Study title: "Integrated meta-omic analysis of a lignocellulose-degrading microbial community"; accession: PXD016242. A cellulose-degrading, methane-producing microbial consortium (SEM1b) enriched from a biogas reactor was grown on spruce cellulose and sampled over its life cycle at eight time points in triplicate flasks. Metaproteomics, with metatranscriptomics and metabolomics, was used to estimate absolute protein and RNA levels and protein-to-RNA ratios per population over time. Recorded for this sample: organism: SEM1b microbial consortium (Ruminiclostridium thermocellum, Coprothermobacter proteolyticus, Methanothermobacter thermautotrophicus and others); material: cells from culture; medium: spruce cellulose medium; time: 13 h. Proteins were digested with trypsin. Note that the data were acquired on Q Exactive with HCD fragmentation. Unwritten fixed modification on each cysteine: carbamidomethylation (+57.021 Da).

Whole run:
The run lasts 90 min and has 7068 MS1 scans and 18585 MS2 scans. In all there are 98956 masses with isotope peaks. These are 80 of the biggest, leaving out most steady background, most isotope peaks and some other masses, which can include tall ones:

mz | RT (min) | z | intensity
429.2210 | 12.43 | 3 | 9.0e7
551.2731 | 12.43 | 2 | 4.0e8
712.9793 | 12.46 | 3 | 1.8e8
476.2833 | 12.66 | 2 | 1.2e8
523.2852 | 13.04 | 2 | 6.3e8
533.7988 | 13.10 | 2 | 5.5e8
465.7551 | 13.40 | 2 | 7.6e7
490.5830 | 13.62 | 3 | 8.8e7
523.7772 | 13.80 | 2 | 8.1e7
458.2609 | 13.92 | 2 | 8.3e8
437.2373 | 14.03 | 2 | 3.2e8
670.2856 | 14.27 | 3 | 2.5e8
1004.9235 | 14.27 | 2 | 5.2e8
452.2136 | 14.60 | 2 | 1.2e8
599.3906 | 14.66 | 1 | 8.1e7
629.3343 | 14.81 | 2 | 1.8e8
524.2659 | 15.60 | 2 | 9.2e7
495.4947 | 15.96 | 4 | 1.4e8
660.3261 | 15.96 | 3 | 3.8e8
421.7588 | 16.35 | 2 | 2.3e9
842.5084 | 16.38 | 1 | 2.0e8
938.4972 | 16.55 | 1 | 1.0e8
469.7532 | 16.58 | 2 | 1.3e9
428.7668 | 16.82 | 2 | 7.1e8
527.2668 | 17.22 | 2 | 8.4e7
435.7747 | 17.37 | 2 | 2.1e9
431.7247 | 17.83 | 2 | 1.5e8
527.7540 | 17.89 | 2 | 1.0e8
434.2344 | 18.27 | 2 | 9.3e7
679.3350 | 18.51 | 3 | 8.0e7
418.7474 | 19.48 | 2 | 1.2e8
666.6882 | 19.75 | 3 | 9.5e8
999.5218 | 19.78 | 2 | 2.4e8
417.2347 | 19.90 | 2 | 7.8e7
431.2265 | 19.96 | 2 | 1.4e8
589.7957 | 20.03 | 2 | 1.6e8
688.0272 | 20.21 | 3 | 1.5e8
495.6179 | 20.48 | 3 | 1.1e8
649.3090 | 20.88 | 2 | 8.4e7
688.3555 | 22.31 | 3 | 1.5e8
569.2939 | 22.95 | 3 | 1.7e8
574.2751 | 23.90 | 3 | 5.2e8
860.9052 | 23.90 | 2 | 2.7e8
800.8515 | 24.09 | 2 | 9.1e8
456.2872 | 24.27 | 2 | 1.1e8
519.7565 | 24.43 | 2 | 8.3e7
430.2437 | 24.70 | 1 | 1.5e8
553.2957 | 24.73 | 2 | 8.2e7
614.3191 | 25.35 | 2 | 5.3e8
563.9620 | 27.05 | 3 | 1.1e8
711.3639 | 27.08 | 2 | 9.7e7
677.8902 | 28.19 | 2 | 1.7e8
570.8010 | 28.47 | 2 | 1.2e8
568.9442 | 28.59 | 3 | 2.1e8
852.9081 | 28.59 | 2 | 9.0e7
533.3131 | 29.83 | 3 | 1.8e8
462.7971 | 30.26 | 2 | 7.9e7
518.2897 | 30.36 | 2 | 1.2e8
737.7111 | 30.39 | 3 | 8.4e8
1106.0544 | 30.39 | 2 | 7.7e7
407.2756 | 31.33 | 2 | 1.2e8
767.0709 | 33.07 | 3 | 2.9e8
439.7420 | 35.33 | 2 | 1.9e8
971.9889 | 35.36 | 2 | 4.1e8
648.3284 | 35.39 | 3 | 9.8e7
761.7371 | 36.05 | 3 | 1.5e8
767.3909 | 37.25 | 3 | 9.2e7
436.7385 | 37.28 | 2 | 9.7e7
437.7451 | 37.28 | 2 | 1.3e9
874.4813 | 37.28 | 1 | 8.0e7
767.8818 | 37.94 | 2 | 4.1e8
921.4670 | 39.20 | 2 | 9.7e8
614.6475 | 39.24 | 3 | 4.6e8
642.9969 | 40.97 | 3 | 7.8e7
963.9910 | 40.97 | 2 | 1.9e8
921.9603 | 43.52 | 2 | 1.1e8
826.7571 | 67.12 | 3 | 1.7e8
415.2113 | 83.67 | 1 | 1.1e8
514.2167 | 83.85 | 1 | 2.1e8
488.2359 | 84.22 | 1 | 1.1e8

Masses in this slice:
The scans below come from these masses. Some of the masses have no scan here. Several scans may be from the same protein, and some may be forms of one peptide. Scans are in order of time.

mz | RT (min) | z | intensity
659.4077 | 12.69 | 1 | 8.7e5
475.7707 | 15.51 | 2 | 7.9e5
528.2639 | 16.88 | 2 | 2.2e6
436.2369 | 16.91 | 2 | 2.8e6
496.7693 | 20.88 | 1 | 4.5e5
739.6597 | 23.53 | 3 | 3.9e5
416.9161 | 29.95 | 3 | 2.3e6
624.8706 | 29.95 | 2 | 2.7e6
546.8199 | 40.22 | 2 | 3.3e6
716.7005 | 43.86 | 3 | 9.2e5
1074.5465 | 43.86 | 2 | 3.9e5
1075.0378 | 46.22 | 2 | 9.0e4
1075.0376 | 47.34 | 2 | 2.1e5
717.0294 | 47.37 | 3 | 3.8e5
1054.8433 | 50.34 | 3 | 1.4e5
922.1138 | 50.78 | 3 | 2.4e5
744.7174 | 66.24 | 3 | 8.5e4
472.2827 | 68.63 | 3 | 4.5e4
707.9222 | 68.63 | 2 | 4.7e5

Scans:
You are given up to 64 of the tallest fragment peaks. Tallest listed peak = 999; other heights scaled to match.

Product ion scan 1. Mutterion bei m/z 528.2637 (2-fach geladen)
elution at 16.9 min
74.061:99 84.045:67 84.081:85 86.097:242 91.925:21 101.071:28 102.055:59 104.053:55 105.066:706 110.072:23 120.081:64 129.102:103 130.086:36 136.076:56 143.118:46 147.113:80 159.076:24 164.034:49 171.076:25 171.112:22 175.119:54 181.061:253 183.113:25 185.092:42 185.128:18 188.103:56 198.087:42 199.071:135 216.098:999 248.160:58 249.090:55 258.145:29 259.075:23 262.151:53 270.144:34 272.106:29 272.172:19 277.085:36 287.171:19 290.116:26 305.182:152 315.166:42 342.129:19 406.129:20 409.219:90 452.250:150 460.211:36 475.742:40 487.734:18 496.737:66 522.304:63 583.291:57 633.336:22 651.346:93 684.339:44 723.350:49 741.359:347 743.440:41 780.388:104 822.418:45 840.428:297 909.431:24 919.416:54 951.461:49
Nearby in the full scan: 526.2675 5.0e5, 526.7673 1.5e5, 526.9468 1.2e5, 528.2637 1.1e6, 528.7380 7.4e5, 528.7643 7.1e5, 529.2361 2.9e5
Interpreted peaks: 147.11: y1+ +K, 248.16: y2+ +T, 305.18: y3+ +G, 452.25: y4+ +F, 583.29: y5+ +M, 684.34: y6+ +T, 741.36: y7+ +G, 840.43: y8+ +V, 216.10: b2+ +SQ, 315.17: b3+ +V, 129.10: y1-H2O+, 130.09: y1-NH3+, 723.35: y7-H2O+, 822.42: y8-H2O+, 951.46: y9-NH3+, 475.74: y9-H2O++, 198.09: b2-H2O+, 199.07: b2-NH3+, 188.10: a2+, 287.17: a3+, 159.08: int GT, 258.15: int VGT, 272.11: int GTM-H2O, 290.12: int GTM, 74.06: Imm-T, 84.05: Imm-Q-NH3, 84.08: Imm-K-NH3, 101.07: Imm-Q, 104.05: Imm-M, 120.08: Imm-F
Top candidate: SQVGTMFGTK (confidence 99%)

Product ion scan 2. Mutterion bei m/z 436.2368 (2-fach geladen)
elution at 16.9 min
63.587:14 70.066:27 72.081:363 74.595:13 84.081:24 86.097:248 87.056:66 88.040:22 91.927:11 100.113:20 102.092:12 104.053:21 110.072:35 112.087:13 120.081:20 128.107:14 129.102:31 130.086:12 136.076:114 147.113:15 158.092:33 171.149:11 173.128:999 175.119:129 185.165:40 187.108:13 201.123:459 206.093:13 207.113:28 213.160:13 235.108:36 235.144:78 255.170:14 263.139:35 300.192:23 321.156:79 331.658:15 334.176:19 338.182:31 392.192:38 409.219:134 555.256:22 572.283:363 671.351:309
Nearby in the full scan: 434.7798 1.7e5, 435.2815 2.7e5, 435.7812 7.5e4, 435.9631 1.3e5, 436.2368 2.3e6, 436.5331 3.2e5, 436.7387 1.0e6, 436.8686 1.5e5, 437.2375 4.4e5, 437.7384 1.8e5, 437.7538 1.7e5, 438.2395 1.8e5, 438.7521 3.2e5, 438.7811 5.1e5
Interpreted peaks: 175.12: y1+ +R, 338.18: y2+ +Y, 409.22: y3+ +A, 572.28: y4+ +Y, 671.35: y5+ +V, 201.12: b2+ +SL, 300.19: b3+ +V, 158.09: y1-NH3+, 321.16: y2-NH3+, 392.19: y3-NH3+, 555.26: y4-NH3+, 173.13: a2+, 185.17: int LV-CO, 207.11: int YA-CO, 213.16: int LV, 235.11: int YA, 235.14: int VY-CO, 263.14: int VY, 334.18: int VYA, 72.08: Imm-V, 86.10: Imm-L/I, 112.09: Imm-R-NH3, 136.08: Imm-Y
Top candidate: SLVYAYR (confidence 99%)

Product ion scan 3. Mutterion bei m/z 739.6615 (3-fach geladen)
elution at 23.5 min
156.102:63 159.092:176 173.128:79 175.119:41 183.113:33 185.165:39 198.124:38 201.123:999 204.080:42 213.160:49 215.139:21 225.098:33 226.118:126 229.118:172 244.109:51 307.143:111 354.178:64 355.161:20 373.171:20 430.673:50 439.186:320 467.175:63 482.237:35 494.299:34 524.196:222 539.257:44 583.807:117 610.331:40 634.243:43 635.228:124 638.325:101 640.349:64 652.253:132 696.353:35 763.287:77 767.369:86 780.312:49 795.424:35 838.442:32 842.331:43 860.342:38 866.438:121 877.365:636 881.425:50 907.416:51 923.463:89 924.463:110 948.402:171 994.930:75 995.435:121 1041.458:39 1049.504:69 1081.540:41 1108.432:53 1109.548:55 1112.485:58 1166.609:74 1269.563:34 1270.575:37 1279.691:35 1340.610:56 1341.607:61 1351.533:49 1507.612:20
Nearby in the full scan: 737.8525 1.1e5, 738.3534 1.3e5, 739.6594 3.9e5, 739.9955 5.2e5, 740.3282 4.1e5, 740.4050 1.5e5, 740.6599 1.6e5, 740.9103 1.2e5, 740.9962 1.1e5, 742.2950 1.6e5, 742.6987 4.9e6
Interpreted peaks: 307.14: y2+ +CK, 467.18: y3+ +C, 524.20: y4+ +G, 652.25: y5+ +Q, 780.31: y6+ +Q, 877.37: y7+ +P, 439.19: y7++, 948.40: y8+ +A, 1108.43: y9+ +C, 1351.53: y11+ +GW, 1507.61: y13+ +GV, 994.93: y18++, 229.12: b2+ +DI, 373.17: b4+ +SG, 767.37: b8+, 866.44: b9+ +V, 923.46: b10+ +G, 1269.56: b12+ +WC, 1340.61: b13+ +A, 635.23: y5-NH3+, 763.29: y6-NH3+, 860.34: y7-NH3+, 430.67: y7-NH3++, 355.16: b4-H2O+, 201.12: a2+, 838.44: a9+, 198.12: int PQ-CO, 225.10: int SH, 226.12: int PQ, 244.11: int GW, 354.18: int PQQ, 159.09: Imm-W, 995.44: y18++ isotope, 1270.58: b12+ isotope, 1341.61: b13+ isotope
Top candidate: DISGLSHGVGWCAPQQGCCK (confidence 99%)

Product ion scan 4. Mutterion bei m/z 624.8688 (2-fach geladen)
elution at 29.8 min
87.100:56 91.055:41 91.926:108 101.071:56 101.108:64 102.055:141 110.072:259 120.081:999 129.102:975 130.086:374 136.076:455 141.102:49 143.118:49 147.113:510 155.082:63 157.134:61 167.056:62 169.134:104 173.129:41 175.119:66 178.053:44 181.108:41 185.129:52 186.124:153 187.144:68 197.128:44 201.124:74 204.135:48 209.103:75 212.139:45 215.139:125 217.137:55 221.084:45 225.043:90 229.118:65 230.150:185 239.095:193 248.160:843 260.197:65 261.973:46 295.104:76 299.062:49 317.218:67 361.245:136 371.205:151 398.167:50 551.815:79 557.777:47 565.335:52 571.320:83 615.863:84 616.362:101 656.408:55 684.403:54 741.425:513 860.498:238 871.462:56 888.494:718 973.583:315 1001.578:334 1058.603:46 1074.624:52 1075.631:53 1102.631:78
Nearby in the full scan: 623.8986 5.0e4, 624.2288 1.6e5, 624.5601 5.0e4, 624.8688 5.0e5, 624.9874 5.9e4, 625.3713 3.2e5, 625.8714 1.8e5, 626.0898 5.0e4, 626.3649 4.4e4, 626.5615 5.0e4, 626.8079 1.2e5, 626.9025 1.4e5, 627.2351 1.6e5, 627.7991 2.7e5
Interpreted peaks: 147.11: y1+ +K, 248.16: y2+ +T, 361.25: y3+ +I, 565.34: y5+ +GF, 371.21: b3+ +RVD, 571.32: b5+ +LS, 684.40: b6+ +L, 741.43: b7+ +G, 888.49: b8+ +F, 1001.58: b9+ +I, 1102.63: b10+ +T, 551.82: b10++, 129.10: y1-H2O+, 130.09: y1-NH3+, 230.15: y2-H2O+, 1074.62: y10-H2O+, 871.46: b8-NH3+, 656.41: a6+, 860.50: a8+, 973.58: a9+, 615.86: p-H2O++, 616.36: p-NH3++, 173.13: int LS-CO, 187.14: int IT-CO, 197.13: int IT-H2O, 201.12: int LS, 215.14: int IT, 229.12: int DL, 101.11: Imm-K, 120.08: Imm-F, 1075.63: y10-H2O+ isotope
Top candidate: RVDLSLGFITK (confidence 99%)

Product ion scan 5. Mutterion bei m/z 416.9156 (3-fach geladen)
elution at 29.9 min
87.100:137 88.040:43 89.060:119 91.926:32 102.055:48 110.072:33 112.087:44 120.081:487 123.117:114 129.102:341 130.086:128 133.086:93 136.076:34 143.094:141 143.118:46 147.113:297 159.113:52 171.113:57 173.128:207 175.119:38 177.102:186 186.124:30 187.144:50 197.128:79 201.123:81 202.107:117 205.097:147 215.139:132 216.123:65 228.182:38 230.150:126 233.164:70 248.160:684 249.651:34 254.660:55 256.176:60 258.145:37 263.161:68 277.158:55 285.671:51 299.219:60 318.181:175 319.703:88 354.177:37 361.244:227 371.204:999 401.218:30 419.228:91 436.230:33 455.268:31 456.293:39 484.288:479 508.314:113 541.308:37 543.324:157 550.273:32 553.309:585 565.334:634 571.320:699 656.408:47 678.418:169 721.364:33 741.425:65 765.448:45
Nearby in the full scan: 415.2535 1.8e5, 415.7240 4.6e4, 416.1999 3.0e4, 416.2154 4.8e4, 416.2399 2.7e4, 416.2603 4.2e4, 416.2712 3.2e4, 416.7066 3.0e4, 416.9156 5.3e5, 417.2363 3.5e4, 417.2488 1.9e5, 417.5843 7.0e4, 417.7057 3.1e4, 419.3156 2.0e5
The same neutral mass as scan 4, at another charge and at about the same time. The peaks in common include that scan's b3+, b5+, b7+, y1+, y2+, y3+ and y5+.
Interpreted peaks: 147.11: y1+ +K, 248.16: y2+ +T, 361.24: y3+ +I, 508.31: y4+ +F, 254.66: y4++, 565.33: y5+ +G, 678.42: y6+ +L, 765.45: y7+ +S, 256.18: b2+ +RV, 371.20: b3+ +D, 484.29: b4+ +L, 571.32: b5+ +S, 741.43: b7+ +LG, 129.10: y1-H2O+, 130.09: y1-NH3+, 230.15: y2-H2O+, 120.08: b2-NH3++, 354.18: b3-NH3+, 177.10: b3-H2O++, 553.31: b5-H2O+, 277.16: b5-H2O++, 228.18: a2+, 456.29: a4+, 543.32: a5+, 143.12: int LG-CO, 171.11: int LG, 173.13: int LS-CO, 187.14: int IT-CO, 197.13: int IT-H2O, 201.12: int LS, 205.10: int GF, 215.14: int IT, 258.15: int SLG, 318.18: int LGF, 419.23: int GFIT, 88.04: Imm-D, 112.09: Imm-R-NH3
Top candidate: RVDLSLGFITK (confidence 99%)

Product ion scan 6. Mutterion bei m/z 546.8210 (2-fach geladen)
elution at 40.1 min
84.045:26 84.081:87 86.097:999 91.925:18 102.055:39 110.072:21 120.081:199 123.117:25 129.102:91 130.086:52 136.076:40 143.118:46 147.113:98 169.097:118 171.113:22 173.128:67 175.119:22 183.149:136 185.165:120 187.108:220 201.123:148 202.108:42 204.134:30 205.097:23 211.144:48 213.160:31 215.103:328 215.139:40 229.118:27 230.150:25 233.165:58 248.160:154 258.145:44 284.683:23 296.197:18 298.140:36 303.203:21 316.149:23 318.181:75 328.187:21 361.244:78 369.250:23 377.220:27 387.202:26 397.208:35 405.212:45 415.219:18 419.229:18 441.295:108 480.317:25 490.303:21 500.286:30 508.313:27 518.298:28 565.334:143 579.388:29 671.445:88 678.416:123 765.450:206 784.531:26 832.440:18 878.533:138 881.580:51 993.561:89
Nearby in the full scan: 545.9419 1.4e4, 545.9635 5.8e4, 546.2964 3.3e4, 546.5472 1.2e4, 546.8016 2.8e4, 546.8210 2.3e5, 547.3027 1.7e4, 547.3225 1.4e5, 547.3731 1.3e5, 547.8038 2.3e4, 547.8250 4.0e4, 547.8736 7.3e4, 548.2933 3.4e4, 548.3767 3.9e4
Relative to scan 4, the neutral mass is about 156.10 Da lighter. The peaks in common include that scan's y1+, y2+, y3+ and y5+. Shifted by that mass: that scan's b3+ to 215.10 (b2+ here), b5+ to 415.22 (b4+ here).
Interpreted peaks: 147.11: y1+ +K, 248.16: y2+ +T, 361.24: y3+ +I, 508.31: y4+ +F, 565.33: y5+ +G, 678.42: y6+ +L, 765.45: y7+ +S, 878.53: y8+ +L, 993.56: y9+ +D, 215.10: b2+ +VD, 328.19: b3+ +L, 415.22: b4+ +S, 129.10: y1-H2O+, 130.09: y1-NH3+, 230.15: y2-H2O+, 490.30: y4-H2O+, 397.21: b4-H2O+, 187.11: a2+, 143.12: int LG-CO, 171.11: int LG, 173.13: int LS-CO, 201.12: int LS, 205.10: int GF, 215.14: int IT, 229.12: int DL, 258.15: int SLG, 298.14: int DLS-H2O, 316.15: int DLS, 318.18: int LGF, 405.21: int SLGF, 419.23: int GFIT, 84.08: Imm-K-NH3, 86.10: Imm-L/I, 120.08: Imm-F
Top candidate: VDLSLGFITK (confidence 99%)

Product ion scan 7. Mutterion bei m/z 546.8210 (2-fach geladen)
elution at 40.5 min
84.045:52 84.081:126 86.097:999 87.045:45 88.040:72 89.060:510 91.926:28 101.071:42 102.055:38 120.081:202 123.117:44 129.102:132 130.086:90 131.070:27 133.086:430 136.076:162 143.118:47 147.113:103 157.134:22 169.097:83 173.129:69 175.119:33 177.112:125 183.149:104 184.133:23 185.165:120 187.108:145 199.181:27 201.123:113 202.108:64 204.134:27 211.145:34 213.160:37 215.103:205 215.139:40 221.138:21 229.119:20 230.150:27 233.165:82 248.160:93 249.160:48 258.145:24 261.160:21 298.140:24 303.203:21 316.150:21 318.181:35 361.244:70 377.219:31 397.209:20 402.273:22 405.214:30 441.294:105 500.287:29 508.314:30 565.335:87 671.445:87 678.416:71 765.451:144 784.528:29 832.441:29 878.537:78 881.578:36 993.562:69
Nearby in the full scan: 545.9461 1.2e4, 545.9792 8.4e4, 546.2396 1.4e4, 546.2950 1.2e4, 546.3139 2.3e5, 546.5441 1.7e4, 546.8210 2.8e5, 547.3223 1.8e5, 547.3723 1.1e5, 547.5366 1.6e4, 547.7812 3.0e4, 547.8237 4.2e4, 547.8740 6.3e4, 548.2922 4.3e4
The same precursor as scan 6 and at about the same time. Recurring here: that scan's y2+, y3+, y4+, y5+, y6+, y7+, y8+ and y9+.
Interpreted peaks: 147.11: y1+ +K, 248.16: y2+ +T, 361.24: y3+ +I, 508.31: y4+ +F, 565.34: y5+ +G, 678.42: y6+ +L, 765.45: y7+ +S, 878.54: y8+ +L, 993.56: y9+ +D, 215.10: b2+ +VD, 129.10: y1-H2O+, 130.09: y1-NH3+, 230.15: y2-H2O+, 397.21: b4-H2O+, 187.11: a2+, 173.13: int LS-CO, 201.12: int LS, 215.14: int IT, 229.12: int DL, 233.17: int FI-CO, 258.15: int SLG, 261.16: int FI, 298.14: int DLS-H2O, 316.15: int DLS, 318.18: int LGF, 405.21: int SLGF, 84.08: Imm-K-NH3, 86.10: Imm-L/I, 88.04: Imm-D, 120.08: Imm-F
Top candidate: VDLSLGFITK (confidence 99%)

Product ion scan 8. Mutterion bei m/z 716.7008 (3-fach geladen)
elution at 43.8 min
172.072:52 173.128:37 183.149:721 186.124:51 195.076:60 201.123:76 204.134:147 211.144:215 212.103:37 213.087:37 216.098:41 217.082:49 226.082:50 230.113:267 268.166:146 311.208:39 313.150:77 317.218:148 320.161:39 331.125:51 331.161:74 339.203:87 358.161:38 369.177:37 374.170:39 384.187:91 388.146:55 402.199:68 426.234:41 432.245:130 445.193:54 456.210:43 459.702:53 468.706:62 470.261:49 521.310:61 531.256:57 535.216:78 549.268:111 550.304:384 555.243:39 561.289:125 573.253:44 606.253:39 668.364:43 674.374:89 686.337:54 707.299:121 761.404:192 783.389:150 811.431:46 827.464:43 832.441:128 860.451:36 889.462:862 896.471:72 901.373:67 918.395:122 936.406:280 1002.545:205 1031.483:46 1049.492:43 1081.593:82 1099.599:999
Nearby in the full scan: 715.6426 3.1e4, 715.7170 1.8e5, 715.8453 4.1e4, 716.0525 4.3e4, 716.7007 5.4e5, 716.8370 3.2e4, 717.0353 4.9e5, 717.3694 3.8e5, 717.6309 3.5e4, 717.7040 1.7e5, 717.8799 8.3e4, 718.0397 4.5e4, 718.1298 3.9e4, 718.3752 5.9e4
Interpreted peaks: 204.13: y2+ +GK, 317.22: y3+ +L, 432.25: y4+ +D, 561.29: y5+ +E, 674.37: y6+ +L, 761.40: y7+ +S, 832.44: y8+ +A, 889.46: y9+ +G, 1002.55: y10+ +I, 1099.60: y11+ +P, 550.30: y11++, 230.11: b2+ +TQ, 331.16: b3+ +T, 402.20: b4+ +A, 549.27: b5+ +F, 936.41: b9+, 1049.49: b10+ +L, 186.12: y2-H2O+, 1081.59: y11-H2O+, 212.10: b2-H2O+, 213.09: b2-NH3+, 313.15: b3-H2O+, 384.19: b4-H2O+, 531.26: b5-H2O+, 918.40: b9-H2O+, 1031.48: b10-H2O+, 172.07: int NG, 173.13: int SL-CO, 183.15: int LP-CO, 201.12: int SL, 211.14: int LP, 216.10: int GAS, 217.08: int SE, 268.17: int GLP, 320.16: int TAF, 331.13: int SEN, 339.20: int PIGA, 358.16: int LED, 388.15: int SENG, 426.23: int PIGAS, 445.19: int SLED
Top candidate: TQTAFSENGLPIGASLEDLGK (confidence 99%)

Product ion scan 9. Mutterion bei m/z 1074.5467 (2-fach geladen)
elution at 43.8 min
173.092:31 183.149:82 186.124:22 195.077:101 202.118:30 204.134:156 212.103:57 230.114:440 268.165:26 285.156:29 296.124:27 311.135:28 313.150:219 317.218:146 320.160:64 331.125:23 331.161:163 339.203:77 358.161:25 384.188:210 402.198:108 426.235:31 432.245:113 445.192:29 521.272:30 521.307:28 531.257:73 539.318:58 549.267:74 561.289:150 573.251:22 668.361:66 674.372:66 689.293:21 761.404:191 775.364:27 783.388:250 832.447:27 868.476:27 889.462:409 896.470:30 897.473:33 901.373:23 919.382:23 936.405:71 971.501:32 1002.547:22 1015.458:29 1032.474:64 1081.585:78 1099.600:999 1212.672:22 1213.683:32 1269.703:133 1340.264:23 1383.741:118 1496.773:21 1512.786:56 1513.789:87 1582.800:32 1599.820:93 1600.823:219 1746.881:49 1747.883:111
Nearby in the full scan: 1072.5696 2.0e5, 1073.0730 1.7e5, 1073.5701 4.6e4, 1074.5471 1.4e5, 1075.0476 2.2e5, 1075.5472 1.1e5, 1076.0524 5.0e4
Same neutral mass as scan 8, in a different charge state and at about the same time. Shared peaks include scan 8's y4+, y5+, y6+, y7+, y8+, y9+, y10+ and y11+.
Interpreted peaks: 204.13: y2+ +GK, 317.22: y3+ +L, 432.25: y4+ +D, 561.29: y5+ +E, 674.37: y6+ +L, 761.40: y7+ +S, 832.45: y8+ +A, 889.46: y9+ +G, 1002.55: y10+ +I, 1099.60: y11+ +P, 1212.67: y12+ +L, 1269.70: y13+ +G, 1383.74: y14+ +N, 1512.79: y15+ +E, 1599.82: y16+ +S, 1746.88: y17+ +F, 230.11: b2+ +TQ, 331.16: b3+ +T, 402.20: b4+ +A, 549.27: b5+ +F, 936.41: b9+, 186.12: y2-H2O+, 1081.59: y11-H2O+, 1582.80: y16-NH3+, 212.10: b2-H2O+, 313.15: b3-H2O+, 384.19: b4-H2O+, 531.26: b5-H2O+, 919.38: b9-NH3+, 202.12: a2+, 521.27: a5+, 173.09: int TA, 268.17: int GLP, 285.16: int NGL, 320.16: int TAF, 331.13: int SEN, 339.20: int PIGA, 358.16: int LED, 426.24: int PIGAS, 445.19: int SLED, 539.32: int PIGASL, 1213.68: y12+ isotope, 1513.79: y15+ isotope
Top candidate: TQTAFSENGLPIGASLEDLGK (confidence 99%)

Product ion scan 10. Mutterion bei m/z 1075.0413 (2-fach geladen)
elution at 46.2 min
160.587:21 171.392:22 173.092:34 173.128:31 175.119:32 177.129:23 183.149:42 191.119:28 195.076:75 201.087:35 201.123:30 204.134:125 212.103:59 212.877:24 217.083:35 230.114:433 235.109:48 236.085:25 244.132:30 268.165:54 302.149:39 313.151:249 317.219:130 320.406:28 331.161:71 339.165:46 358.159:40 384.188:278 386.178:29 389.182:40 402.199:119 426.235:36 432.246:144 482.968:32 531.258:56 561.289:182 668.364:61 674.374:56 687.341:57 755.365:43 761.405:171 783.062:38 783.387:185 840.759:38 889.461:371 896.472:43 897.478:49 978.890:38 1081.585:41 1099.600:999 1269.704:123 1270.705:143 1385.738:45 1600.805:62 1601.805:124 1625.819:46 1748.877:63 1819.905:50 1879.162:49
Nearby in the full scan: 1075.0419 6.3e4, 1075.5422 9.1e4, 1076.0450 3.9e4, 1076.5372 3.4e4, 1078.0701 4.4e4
Compared with scan 8, this peptide measures about 0.99 Da heavier. Recurring here: that scan's y2+, y3+, y4+, y5+, y6+, y7+, y9+ and y11+.
Interpreted peaks: 204.13: y2+ +GK, 317.22: y3+ +L, 432.25: y4+ +D, 561.29: y5+ +E, 674.37: y6+ +L, 761.41: y7+ +S, 889.46: y9+ +GA, 1099.60: y11+ +PI, 1269.70: y13+ +GL, 1600.81: y16+ +SEN(deam), 230.11: b2+ +TQ, 331.16: b3+ +T, 402.20: b4+ +A, 1081.59: y11-H2O+, 212.10: b2-H2O+, 313.15: b3-H2O+, 384.19: b4-H2O+, 531.26: b5-H2O+, 173.09: int TA, 173.13: int SL-CO, 201.12: int SL, 217.08: int SE, 235.11: int FS, 268.17: int GLP, 358.16: int LED, 426.24: int PIGAS, 1270.71: y13+ isotope
Top candidate: TQTAFSEN(deam)GLPIGASLEDLGK (confidence 90%)

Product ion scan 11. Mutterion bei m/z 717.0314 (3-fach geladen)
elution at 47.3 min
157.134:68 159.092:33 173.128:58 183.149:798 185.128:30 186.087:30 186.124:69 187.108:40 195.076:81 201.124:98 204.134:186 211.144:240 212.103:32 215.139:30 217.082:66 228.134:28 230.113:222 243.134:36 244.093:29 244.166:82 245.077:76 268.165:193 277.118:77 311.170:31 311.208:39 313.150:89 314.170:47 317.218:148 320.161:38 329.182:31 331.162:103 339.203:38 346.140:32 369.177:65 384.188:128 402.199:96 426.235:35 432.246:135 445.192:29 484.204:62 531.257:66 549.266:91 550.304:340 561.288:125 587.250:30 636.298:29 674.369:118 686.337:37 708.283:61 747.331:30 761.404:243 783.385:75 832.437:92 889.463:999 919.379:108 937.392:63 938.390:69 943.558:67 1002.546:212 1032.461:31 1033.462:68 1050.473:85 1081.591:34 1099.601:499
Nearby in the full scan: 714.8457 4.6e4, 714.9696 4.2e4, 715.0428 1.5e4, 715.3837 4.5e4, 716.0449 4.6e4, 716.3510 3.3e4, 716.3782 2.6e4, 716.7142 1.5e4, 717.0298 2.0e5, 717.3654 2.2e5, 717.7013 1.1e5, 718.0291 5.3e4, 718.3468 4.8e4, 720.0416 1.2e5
Same neutral mass as scan 10, in a different charge state. Shared peaks include that scan's y2+, y3+, y4+, y5+, y6+, y7+, y9+ and y11+.
Interpreted peaks: 204.13: y2+ +GK, 317.22: y3+ +L, 432.25: y4+ +D, 561.29: y5+ +E, 674.37: y6+ +L, 761.40: y7+ +S, 832.44: y8+ +A, 889.46: y9+ +G, 1002.55: y10+ +I, 1099.60: y11+ +P, 550.30: y11++, 230.11: b2+ +TQ, 331.16: b3+ +T, 402.20: b4+ +A, 549.27: b5+ +F, 636.30: b6+ +S, 937.39: b9+ +EN(deam)G, 1050.47: b10+ +L, 186.12: y2-H2O+, 187.11: y2-NH3+, 1081.59: y11-H2O+, 212.10: b2-H2O+, 313.15: b3-H2O+, 384.19: b4-H2O+, 531.26: b5-H2O+, 747.33: b7-H2O+, 919.38: b9-H2O+, 1032.46: b10-H2O+, 173.13: int SL-CO, 183.15: int LP-CO, 201.12: int SL, 211.14: int LP, 215.14: int LE-CO, 217.08: int SE, 243.13: int LE, 245.08: int EN(deam), 268.17: int GLP, 320.16: int TAF, 329.18: int IGAS, 339.20: int PIGA, 426.24: int PIGAS, 445.19: int SLED, 938.39: b9+ isotope
Top candidate: TQTAFSEN(deam)GLPIGASLEDLGK (confidence 90%)

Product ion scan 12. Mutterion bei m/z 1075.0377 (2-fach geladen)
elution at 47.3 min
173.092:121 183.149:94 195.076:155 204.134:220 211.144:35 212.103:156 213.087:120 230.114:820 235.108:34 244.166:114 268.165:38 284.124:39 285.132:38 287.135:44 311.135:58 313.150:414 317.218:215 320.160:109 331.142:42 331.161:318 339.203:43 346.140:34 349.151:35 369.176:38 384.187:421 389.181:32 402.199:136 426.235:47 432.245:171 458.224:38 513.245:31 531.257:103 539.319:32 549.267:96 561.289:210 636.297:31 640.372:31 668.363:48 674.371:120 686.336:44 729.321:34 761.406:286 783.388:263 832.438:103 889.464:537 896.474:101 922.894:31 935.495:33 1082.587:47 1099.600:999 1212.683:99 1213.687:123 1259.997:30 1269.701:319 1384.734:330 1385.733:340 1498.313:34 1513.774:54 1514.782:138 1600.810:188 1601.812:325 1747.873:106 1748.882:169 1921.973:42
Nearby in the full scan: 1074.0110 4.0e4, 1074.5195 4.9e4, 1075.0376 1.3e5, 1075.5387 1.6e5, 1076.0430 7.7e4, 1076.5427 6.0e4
Same precursor as scan 10. The peaks in common include scan 10's y4+, y5+, y6+, y7+, y9+, y11+, y13+ and y16+.
Interpreted peaks: 204.13: y2+ +GK, 317.22: y3+ +L, 432.25: y4+ +D, 561.29: y5+ +E, 674.37: y6+ +L, 761.41: y7+ +S, 832.44: y8+ +A, 889.46: y9+ +G, 1099.60: y11+ +PI, 1212.68: y12+ +L, 1269.70: y13+ +G, 1384.73: y14+ +N(deam), 1513.77: y15+ +E, 1600.81: y16+ +S, 1747.87: y17+ +F, 230.11: b2+ +TQ, 331.16: b3+ +T, 402.20: b4+ +A, 549.27: b5+ +F, 636.30: b6+ +S, 212.10: b2-H2O+, 213.09: b2-NH3+, 313.15: b3-H2O+, 384.19: b4-H2O+, 531.26: b5-H2O+, 173.09: int TA, 183.15: int LP-CO, 211.14: int LP, 235.11: int FS, 268.17: int GLP, 320.16: int TAF, 339.20: int PIGA, 426.24: int PIGAS, 539.32: int PIGASL, 1213.69: y12+ isotope, 1385.73: y14+ isotope, 1601.81: y16+ isotope, 1748.88: y17+ isotope
Top candidate: TQTAFSEN(deam)GLPIGASLEDLGK (confidence 99%)

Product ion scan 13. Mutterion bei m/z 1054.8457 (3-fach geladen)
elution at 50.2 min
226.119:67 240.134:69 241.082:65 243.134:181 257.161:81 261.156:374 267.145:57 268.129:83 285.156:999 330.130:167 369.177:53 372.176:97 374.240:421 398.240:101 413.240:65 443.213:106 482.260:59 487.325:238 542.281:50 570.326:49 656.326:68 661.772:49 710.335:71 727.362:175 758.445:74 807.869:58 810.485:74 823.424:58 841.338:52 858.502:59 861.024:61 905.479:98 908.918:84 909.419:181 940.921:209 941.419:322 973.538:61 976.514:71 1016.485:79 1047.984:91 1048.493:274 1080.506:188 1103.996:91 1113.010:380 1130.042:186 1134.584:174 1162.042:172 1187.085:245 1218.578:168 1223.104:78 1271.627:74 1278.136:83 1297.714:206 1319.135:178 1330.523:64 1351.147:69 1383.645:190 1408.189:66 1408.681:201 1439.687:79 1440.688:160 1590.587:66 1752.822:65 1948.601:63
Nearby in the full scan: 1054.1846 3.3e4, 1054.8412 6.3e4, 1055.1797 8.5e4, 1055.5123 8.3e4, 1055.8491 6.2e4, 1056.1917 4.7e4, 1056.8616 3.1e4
Interpreted peaks: 261.16: y3+ +GGK, 374.24: y4+ +L, 487.33: y5+ +I, 758.45: y8+ +AAE, 905.48: y9+ +M(ox), 976.51: y10+ +A, 1134.58: y12+ +SA, 940.92: y19++, 1047.98: y21++ +TL, 1162.04: y23++ +VE, 1218.58: y24++ +L, 1439.69: y28++, 285.16: b3+ +NGI, 398.24: b4+ +I, 656.33: b6+ +EE, 727.36: b7+ +A, 908.92: y19-CH4SO++, 1104.00: y22-NH3++, 1130.04: y23-CH4SO++, 267.15: b3-H2O+, 268.13: b3-NH3+, 710.34: b7-NH3+, 823.42: b8-NH3+, 257.16: a3+, 243.13: int IE, 330.13: int EEA, 372.18: int IEE, 413.24: int GIIE, 443.21: int IEEA, 909.42: y19-CH4SO++ isotope, 941.42: y19++ isotope
Top candidate: NGIIEEALVETLGCSGM(ox)THSAAM(ox)AAEILGGK (confidence 99%)

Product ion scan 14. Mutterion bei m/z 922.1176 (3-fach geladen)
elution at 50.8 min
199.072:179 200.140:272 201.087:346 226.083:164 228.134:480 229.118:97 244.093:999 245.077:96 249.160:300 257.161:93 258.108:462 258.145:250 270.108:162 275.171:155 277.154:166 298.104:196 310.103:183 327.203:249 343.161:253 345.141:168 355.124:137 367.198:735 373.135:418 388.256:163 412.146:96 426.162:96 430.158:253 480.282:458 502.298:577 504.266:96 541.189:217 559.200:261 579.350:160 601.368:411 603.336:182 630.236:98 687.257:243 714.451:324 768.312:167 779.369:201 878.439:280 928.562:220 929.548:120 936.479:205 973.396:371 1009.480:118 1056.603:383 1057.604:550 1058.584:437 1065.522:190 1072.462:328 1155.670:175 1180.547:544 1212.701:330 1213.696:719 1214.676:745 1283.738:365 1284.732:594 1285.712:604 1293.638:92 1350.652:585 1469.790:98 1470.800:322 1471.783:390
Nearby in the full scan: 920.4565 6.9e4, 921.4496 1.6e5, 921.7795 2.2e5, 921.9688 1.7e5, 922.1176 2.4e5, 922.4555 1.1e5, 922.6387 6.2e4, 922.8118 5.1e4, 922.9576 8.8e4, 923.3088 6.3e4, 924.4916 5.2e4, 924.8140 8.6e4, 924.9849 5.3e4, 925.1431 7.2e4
Interpreted peaks: 367.20: y3+ +GYK, 480.28: y4+ +I, 579.35: y5+ +V, 936.48: y8+ +NNE, 1065.52: y9+ +E, 1180.55: y10+ +D, 1293.64: y11+ +L, 1350.65: y12+ +G, 277.15: b2+ +YL, 973.40: b8+, 1072.46: b9+ +V, 249.16: a2+, 258.11: int AEG, 327.20: int VLN, 343.16: int NEV
Top candidate: YLEM(ox)AEGYVLNIGLDENNEVIGYK isolated at M+2 (confidence 90%)

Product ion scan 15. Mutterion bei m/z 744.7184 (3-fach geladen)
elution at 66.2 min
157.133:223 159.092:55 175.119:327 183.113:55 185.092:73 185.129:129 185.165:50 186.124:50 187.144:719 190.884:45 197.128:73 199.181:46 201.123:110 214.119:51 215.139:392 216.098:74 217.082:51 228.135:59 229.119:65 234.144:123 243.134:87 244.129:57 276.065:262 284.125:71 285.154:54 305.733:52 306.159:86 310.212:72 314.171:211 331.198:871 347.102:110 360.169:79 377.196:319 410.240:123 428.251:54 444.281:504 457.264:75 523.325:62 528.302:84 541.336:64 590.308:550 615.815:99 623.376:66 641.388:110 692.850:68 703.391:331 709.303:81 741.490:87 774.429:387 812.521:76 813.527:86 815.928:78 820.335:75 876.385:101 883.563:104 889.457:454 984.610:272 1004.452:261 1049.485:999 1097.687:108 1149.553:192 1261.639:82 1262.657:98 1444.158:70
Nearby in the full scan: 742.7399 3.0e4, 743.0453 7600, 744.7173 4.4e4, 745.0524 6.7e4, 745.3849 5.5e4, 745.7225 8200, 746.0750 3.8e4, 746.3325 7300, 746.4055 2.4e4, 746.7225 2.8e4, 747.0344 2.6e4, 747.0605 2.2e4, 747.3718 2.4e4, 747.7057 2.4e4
Interpreted peaks: 175.12: y1+ +R, 306.16: y2+ +M, 377.20: y3+ +A, 590.31: y5+ +NV, 703.39: y6+ +I, 774.43: y7+ +A, 889.46: y8+ +D, 1049.49: y9+ +C, 1261.64: y11+ +LV, 215.14: b2+ +TI, 457.26: b4+ +LE, 528.30: b5+ +A, 641.39: b6+ +L, 360.17: y3-NH3+, 197.13: b2-H2O+, 310.21: b3-H2O+, 623.38: b6-H2O+, 187.14: a2+, 157.13: int AL-CO, 185.13: int AL, 186.12: int NV-CO, 201.12: int DL-CO, 214.12: int NV, 216.10: int NT, 217.08: int TD, 228.14: int LN, 229.12: int DL, 243.13: int LE, 276.07: int CD, 285.15: int NVA, 314.17: int LEA, 347.10: int CDA
Top candidate: TILEALNTDLVCDAINVAMR (confidence 99%)

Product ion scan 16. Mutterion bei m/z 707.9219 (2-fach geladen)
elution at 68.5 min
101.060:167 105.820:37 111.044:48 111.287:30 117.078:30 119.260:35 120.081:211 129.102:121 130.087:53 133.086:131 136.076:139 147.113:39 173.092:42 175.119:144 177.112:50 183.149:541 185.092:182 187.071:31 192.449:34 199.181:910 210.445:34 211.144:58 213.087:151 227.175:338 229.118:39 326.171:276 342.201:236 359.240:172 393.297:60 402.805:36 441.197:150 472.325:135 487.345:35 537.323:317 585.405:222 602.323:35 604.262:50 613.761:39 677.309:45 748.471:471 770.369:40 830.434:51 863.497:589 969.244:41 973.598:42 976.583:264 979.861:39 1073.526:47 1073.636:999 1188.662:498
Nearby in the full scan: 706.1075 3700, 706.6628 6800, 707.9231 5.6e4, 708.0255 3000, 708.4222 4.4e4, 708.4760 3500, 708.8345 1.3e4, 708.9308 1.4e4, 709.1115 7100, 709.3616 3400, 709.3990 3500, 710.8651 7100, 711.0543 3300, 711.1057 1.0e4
Interpreted peaks: 175.12: y1+ +R, 359.24: y3+ +AL, 472.33: y4+ +L, 585.41: y5+ +I, 748.47: y6+ +Y, 863.50: y7+ +D, 976.58: y8+ +I, 1073.64: y9+ +P, 537.32: y9++, 1188.66: y10+ +D, 227.18: b2+ +IL, 342.20: b3+ +D, 830.43: b7+, 199.18: a2+, 183.15: int PI-CO, 185.09: int DP-CO, 211.14: int PI, 213.09: int DP, 229.12: int LD, 326.17: int LDP, 441.20: int DPID, 602.32: int PIDYI, 136.08: Imm-Y
Top candidate: ILDPIDYILALR (confidence 99%)

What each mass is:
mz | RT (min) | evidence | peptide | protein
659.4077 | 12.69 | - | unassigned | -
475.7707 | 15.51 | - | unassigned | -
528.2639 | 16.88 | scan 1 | SQVGTMFGTK | NifU-like domain-containing protein (A3DGB0)
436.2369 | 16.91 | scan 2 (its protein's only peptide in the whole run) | SLVYAYR | rplT (rests on one peptide)
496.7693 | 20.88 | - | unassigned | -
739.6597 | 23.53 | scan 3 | DISGLSHGVGWCAPQQGCCK | NifU-like domain-containing protein (A3DGB0)
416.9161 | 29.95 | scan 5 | RVDLSLGFITK | a variant or close relative of rps7
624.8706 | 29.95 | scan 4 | RVDLSLGFITK | a variant or close relative of rps7
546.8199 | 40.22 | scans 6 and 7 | VDLSLGFITK | a variant or close relative of rps7
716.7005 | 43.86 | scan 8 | TQTAFSENGLPIGASLEDLGK | NifU-like domain-containing protein (A3DGB0)
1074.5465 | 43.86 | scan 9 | TQTAFSENGLPIGASLEDLGK | NifU-like domain-containing protein (A3DGB0)
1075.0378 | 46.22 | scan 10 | TQTAFSEN(deam)GLPIGASLEDLGK | NifU-like domain-containing protein (A3DGB0)
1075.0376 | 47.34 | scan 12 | TQTAFSEN(deam)GLPIGASLEDLGK | NifU-like domain-containing protein (A3DGB0)
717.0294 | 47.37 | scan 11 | TQTAFSEN(deam)GLPIGASLEDLGK | NifU-like domain-containing protein (A3DGB0)
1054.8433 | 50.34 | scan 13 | NGIIEEALVETLGCSGM(ox)THSAAM(ox)AAEILGGK | NifU-like domain-containing protein (A3DGB0)
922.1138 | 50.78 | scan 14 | YLEM(ox)AEGYVLNIGLDENNEVIGYK isolated at M+2 | NifU-like domain-containing protein (A3DGB0)
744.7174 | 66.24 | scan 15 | TILEALNTDLVCDAINVAMR | NifU-like domain-containing protein (A3DGB0)
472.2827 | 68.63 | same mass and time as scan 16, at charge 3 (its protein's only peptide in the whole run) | ILDPIDYILALR | PAS/PAC sensor protein (A3DCI5) (rests on one peptide)
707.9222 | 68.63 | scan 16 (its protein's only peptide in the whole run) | ILDPIDYILALR | PAS/PAC sensor protein (A3DCI5) (rests on one peptide)

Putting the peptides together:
- Scans 1, 3, 8, 9, 10, 11, 12, 13, 14 and 15: 6 peptides of NifU-like domain-containing protein (Cthe_1768, A3DGB0, Acetivibrio thermocellus). These scans cover residues 38-57, 64-114, 125-145, 149-158 and 164-187 of its 230 residues.
- Scans 4, 5, 6 and 7: 2 peptides of Small ribosomal subunit protein uS7 (rps7, O27130, Methanothermobacter thermautotrophicus) or of its close relatives.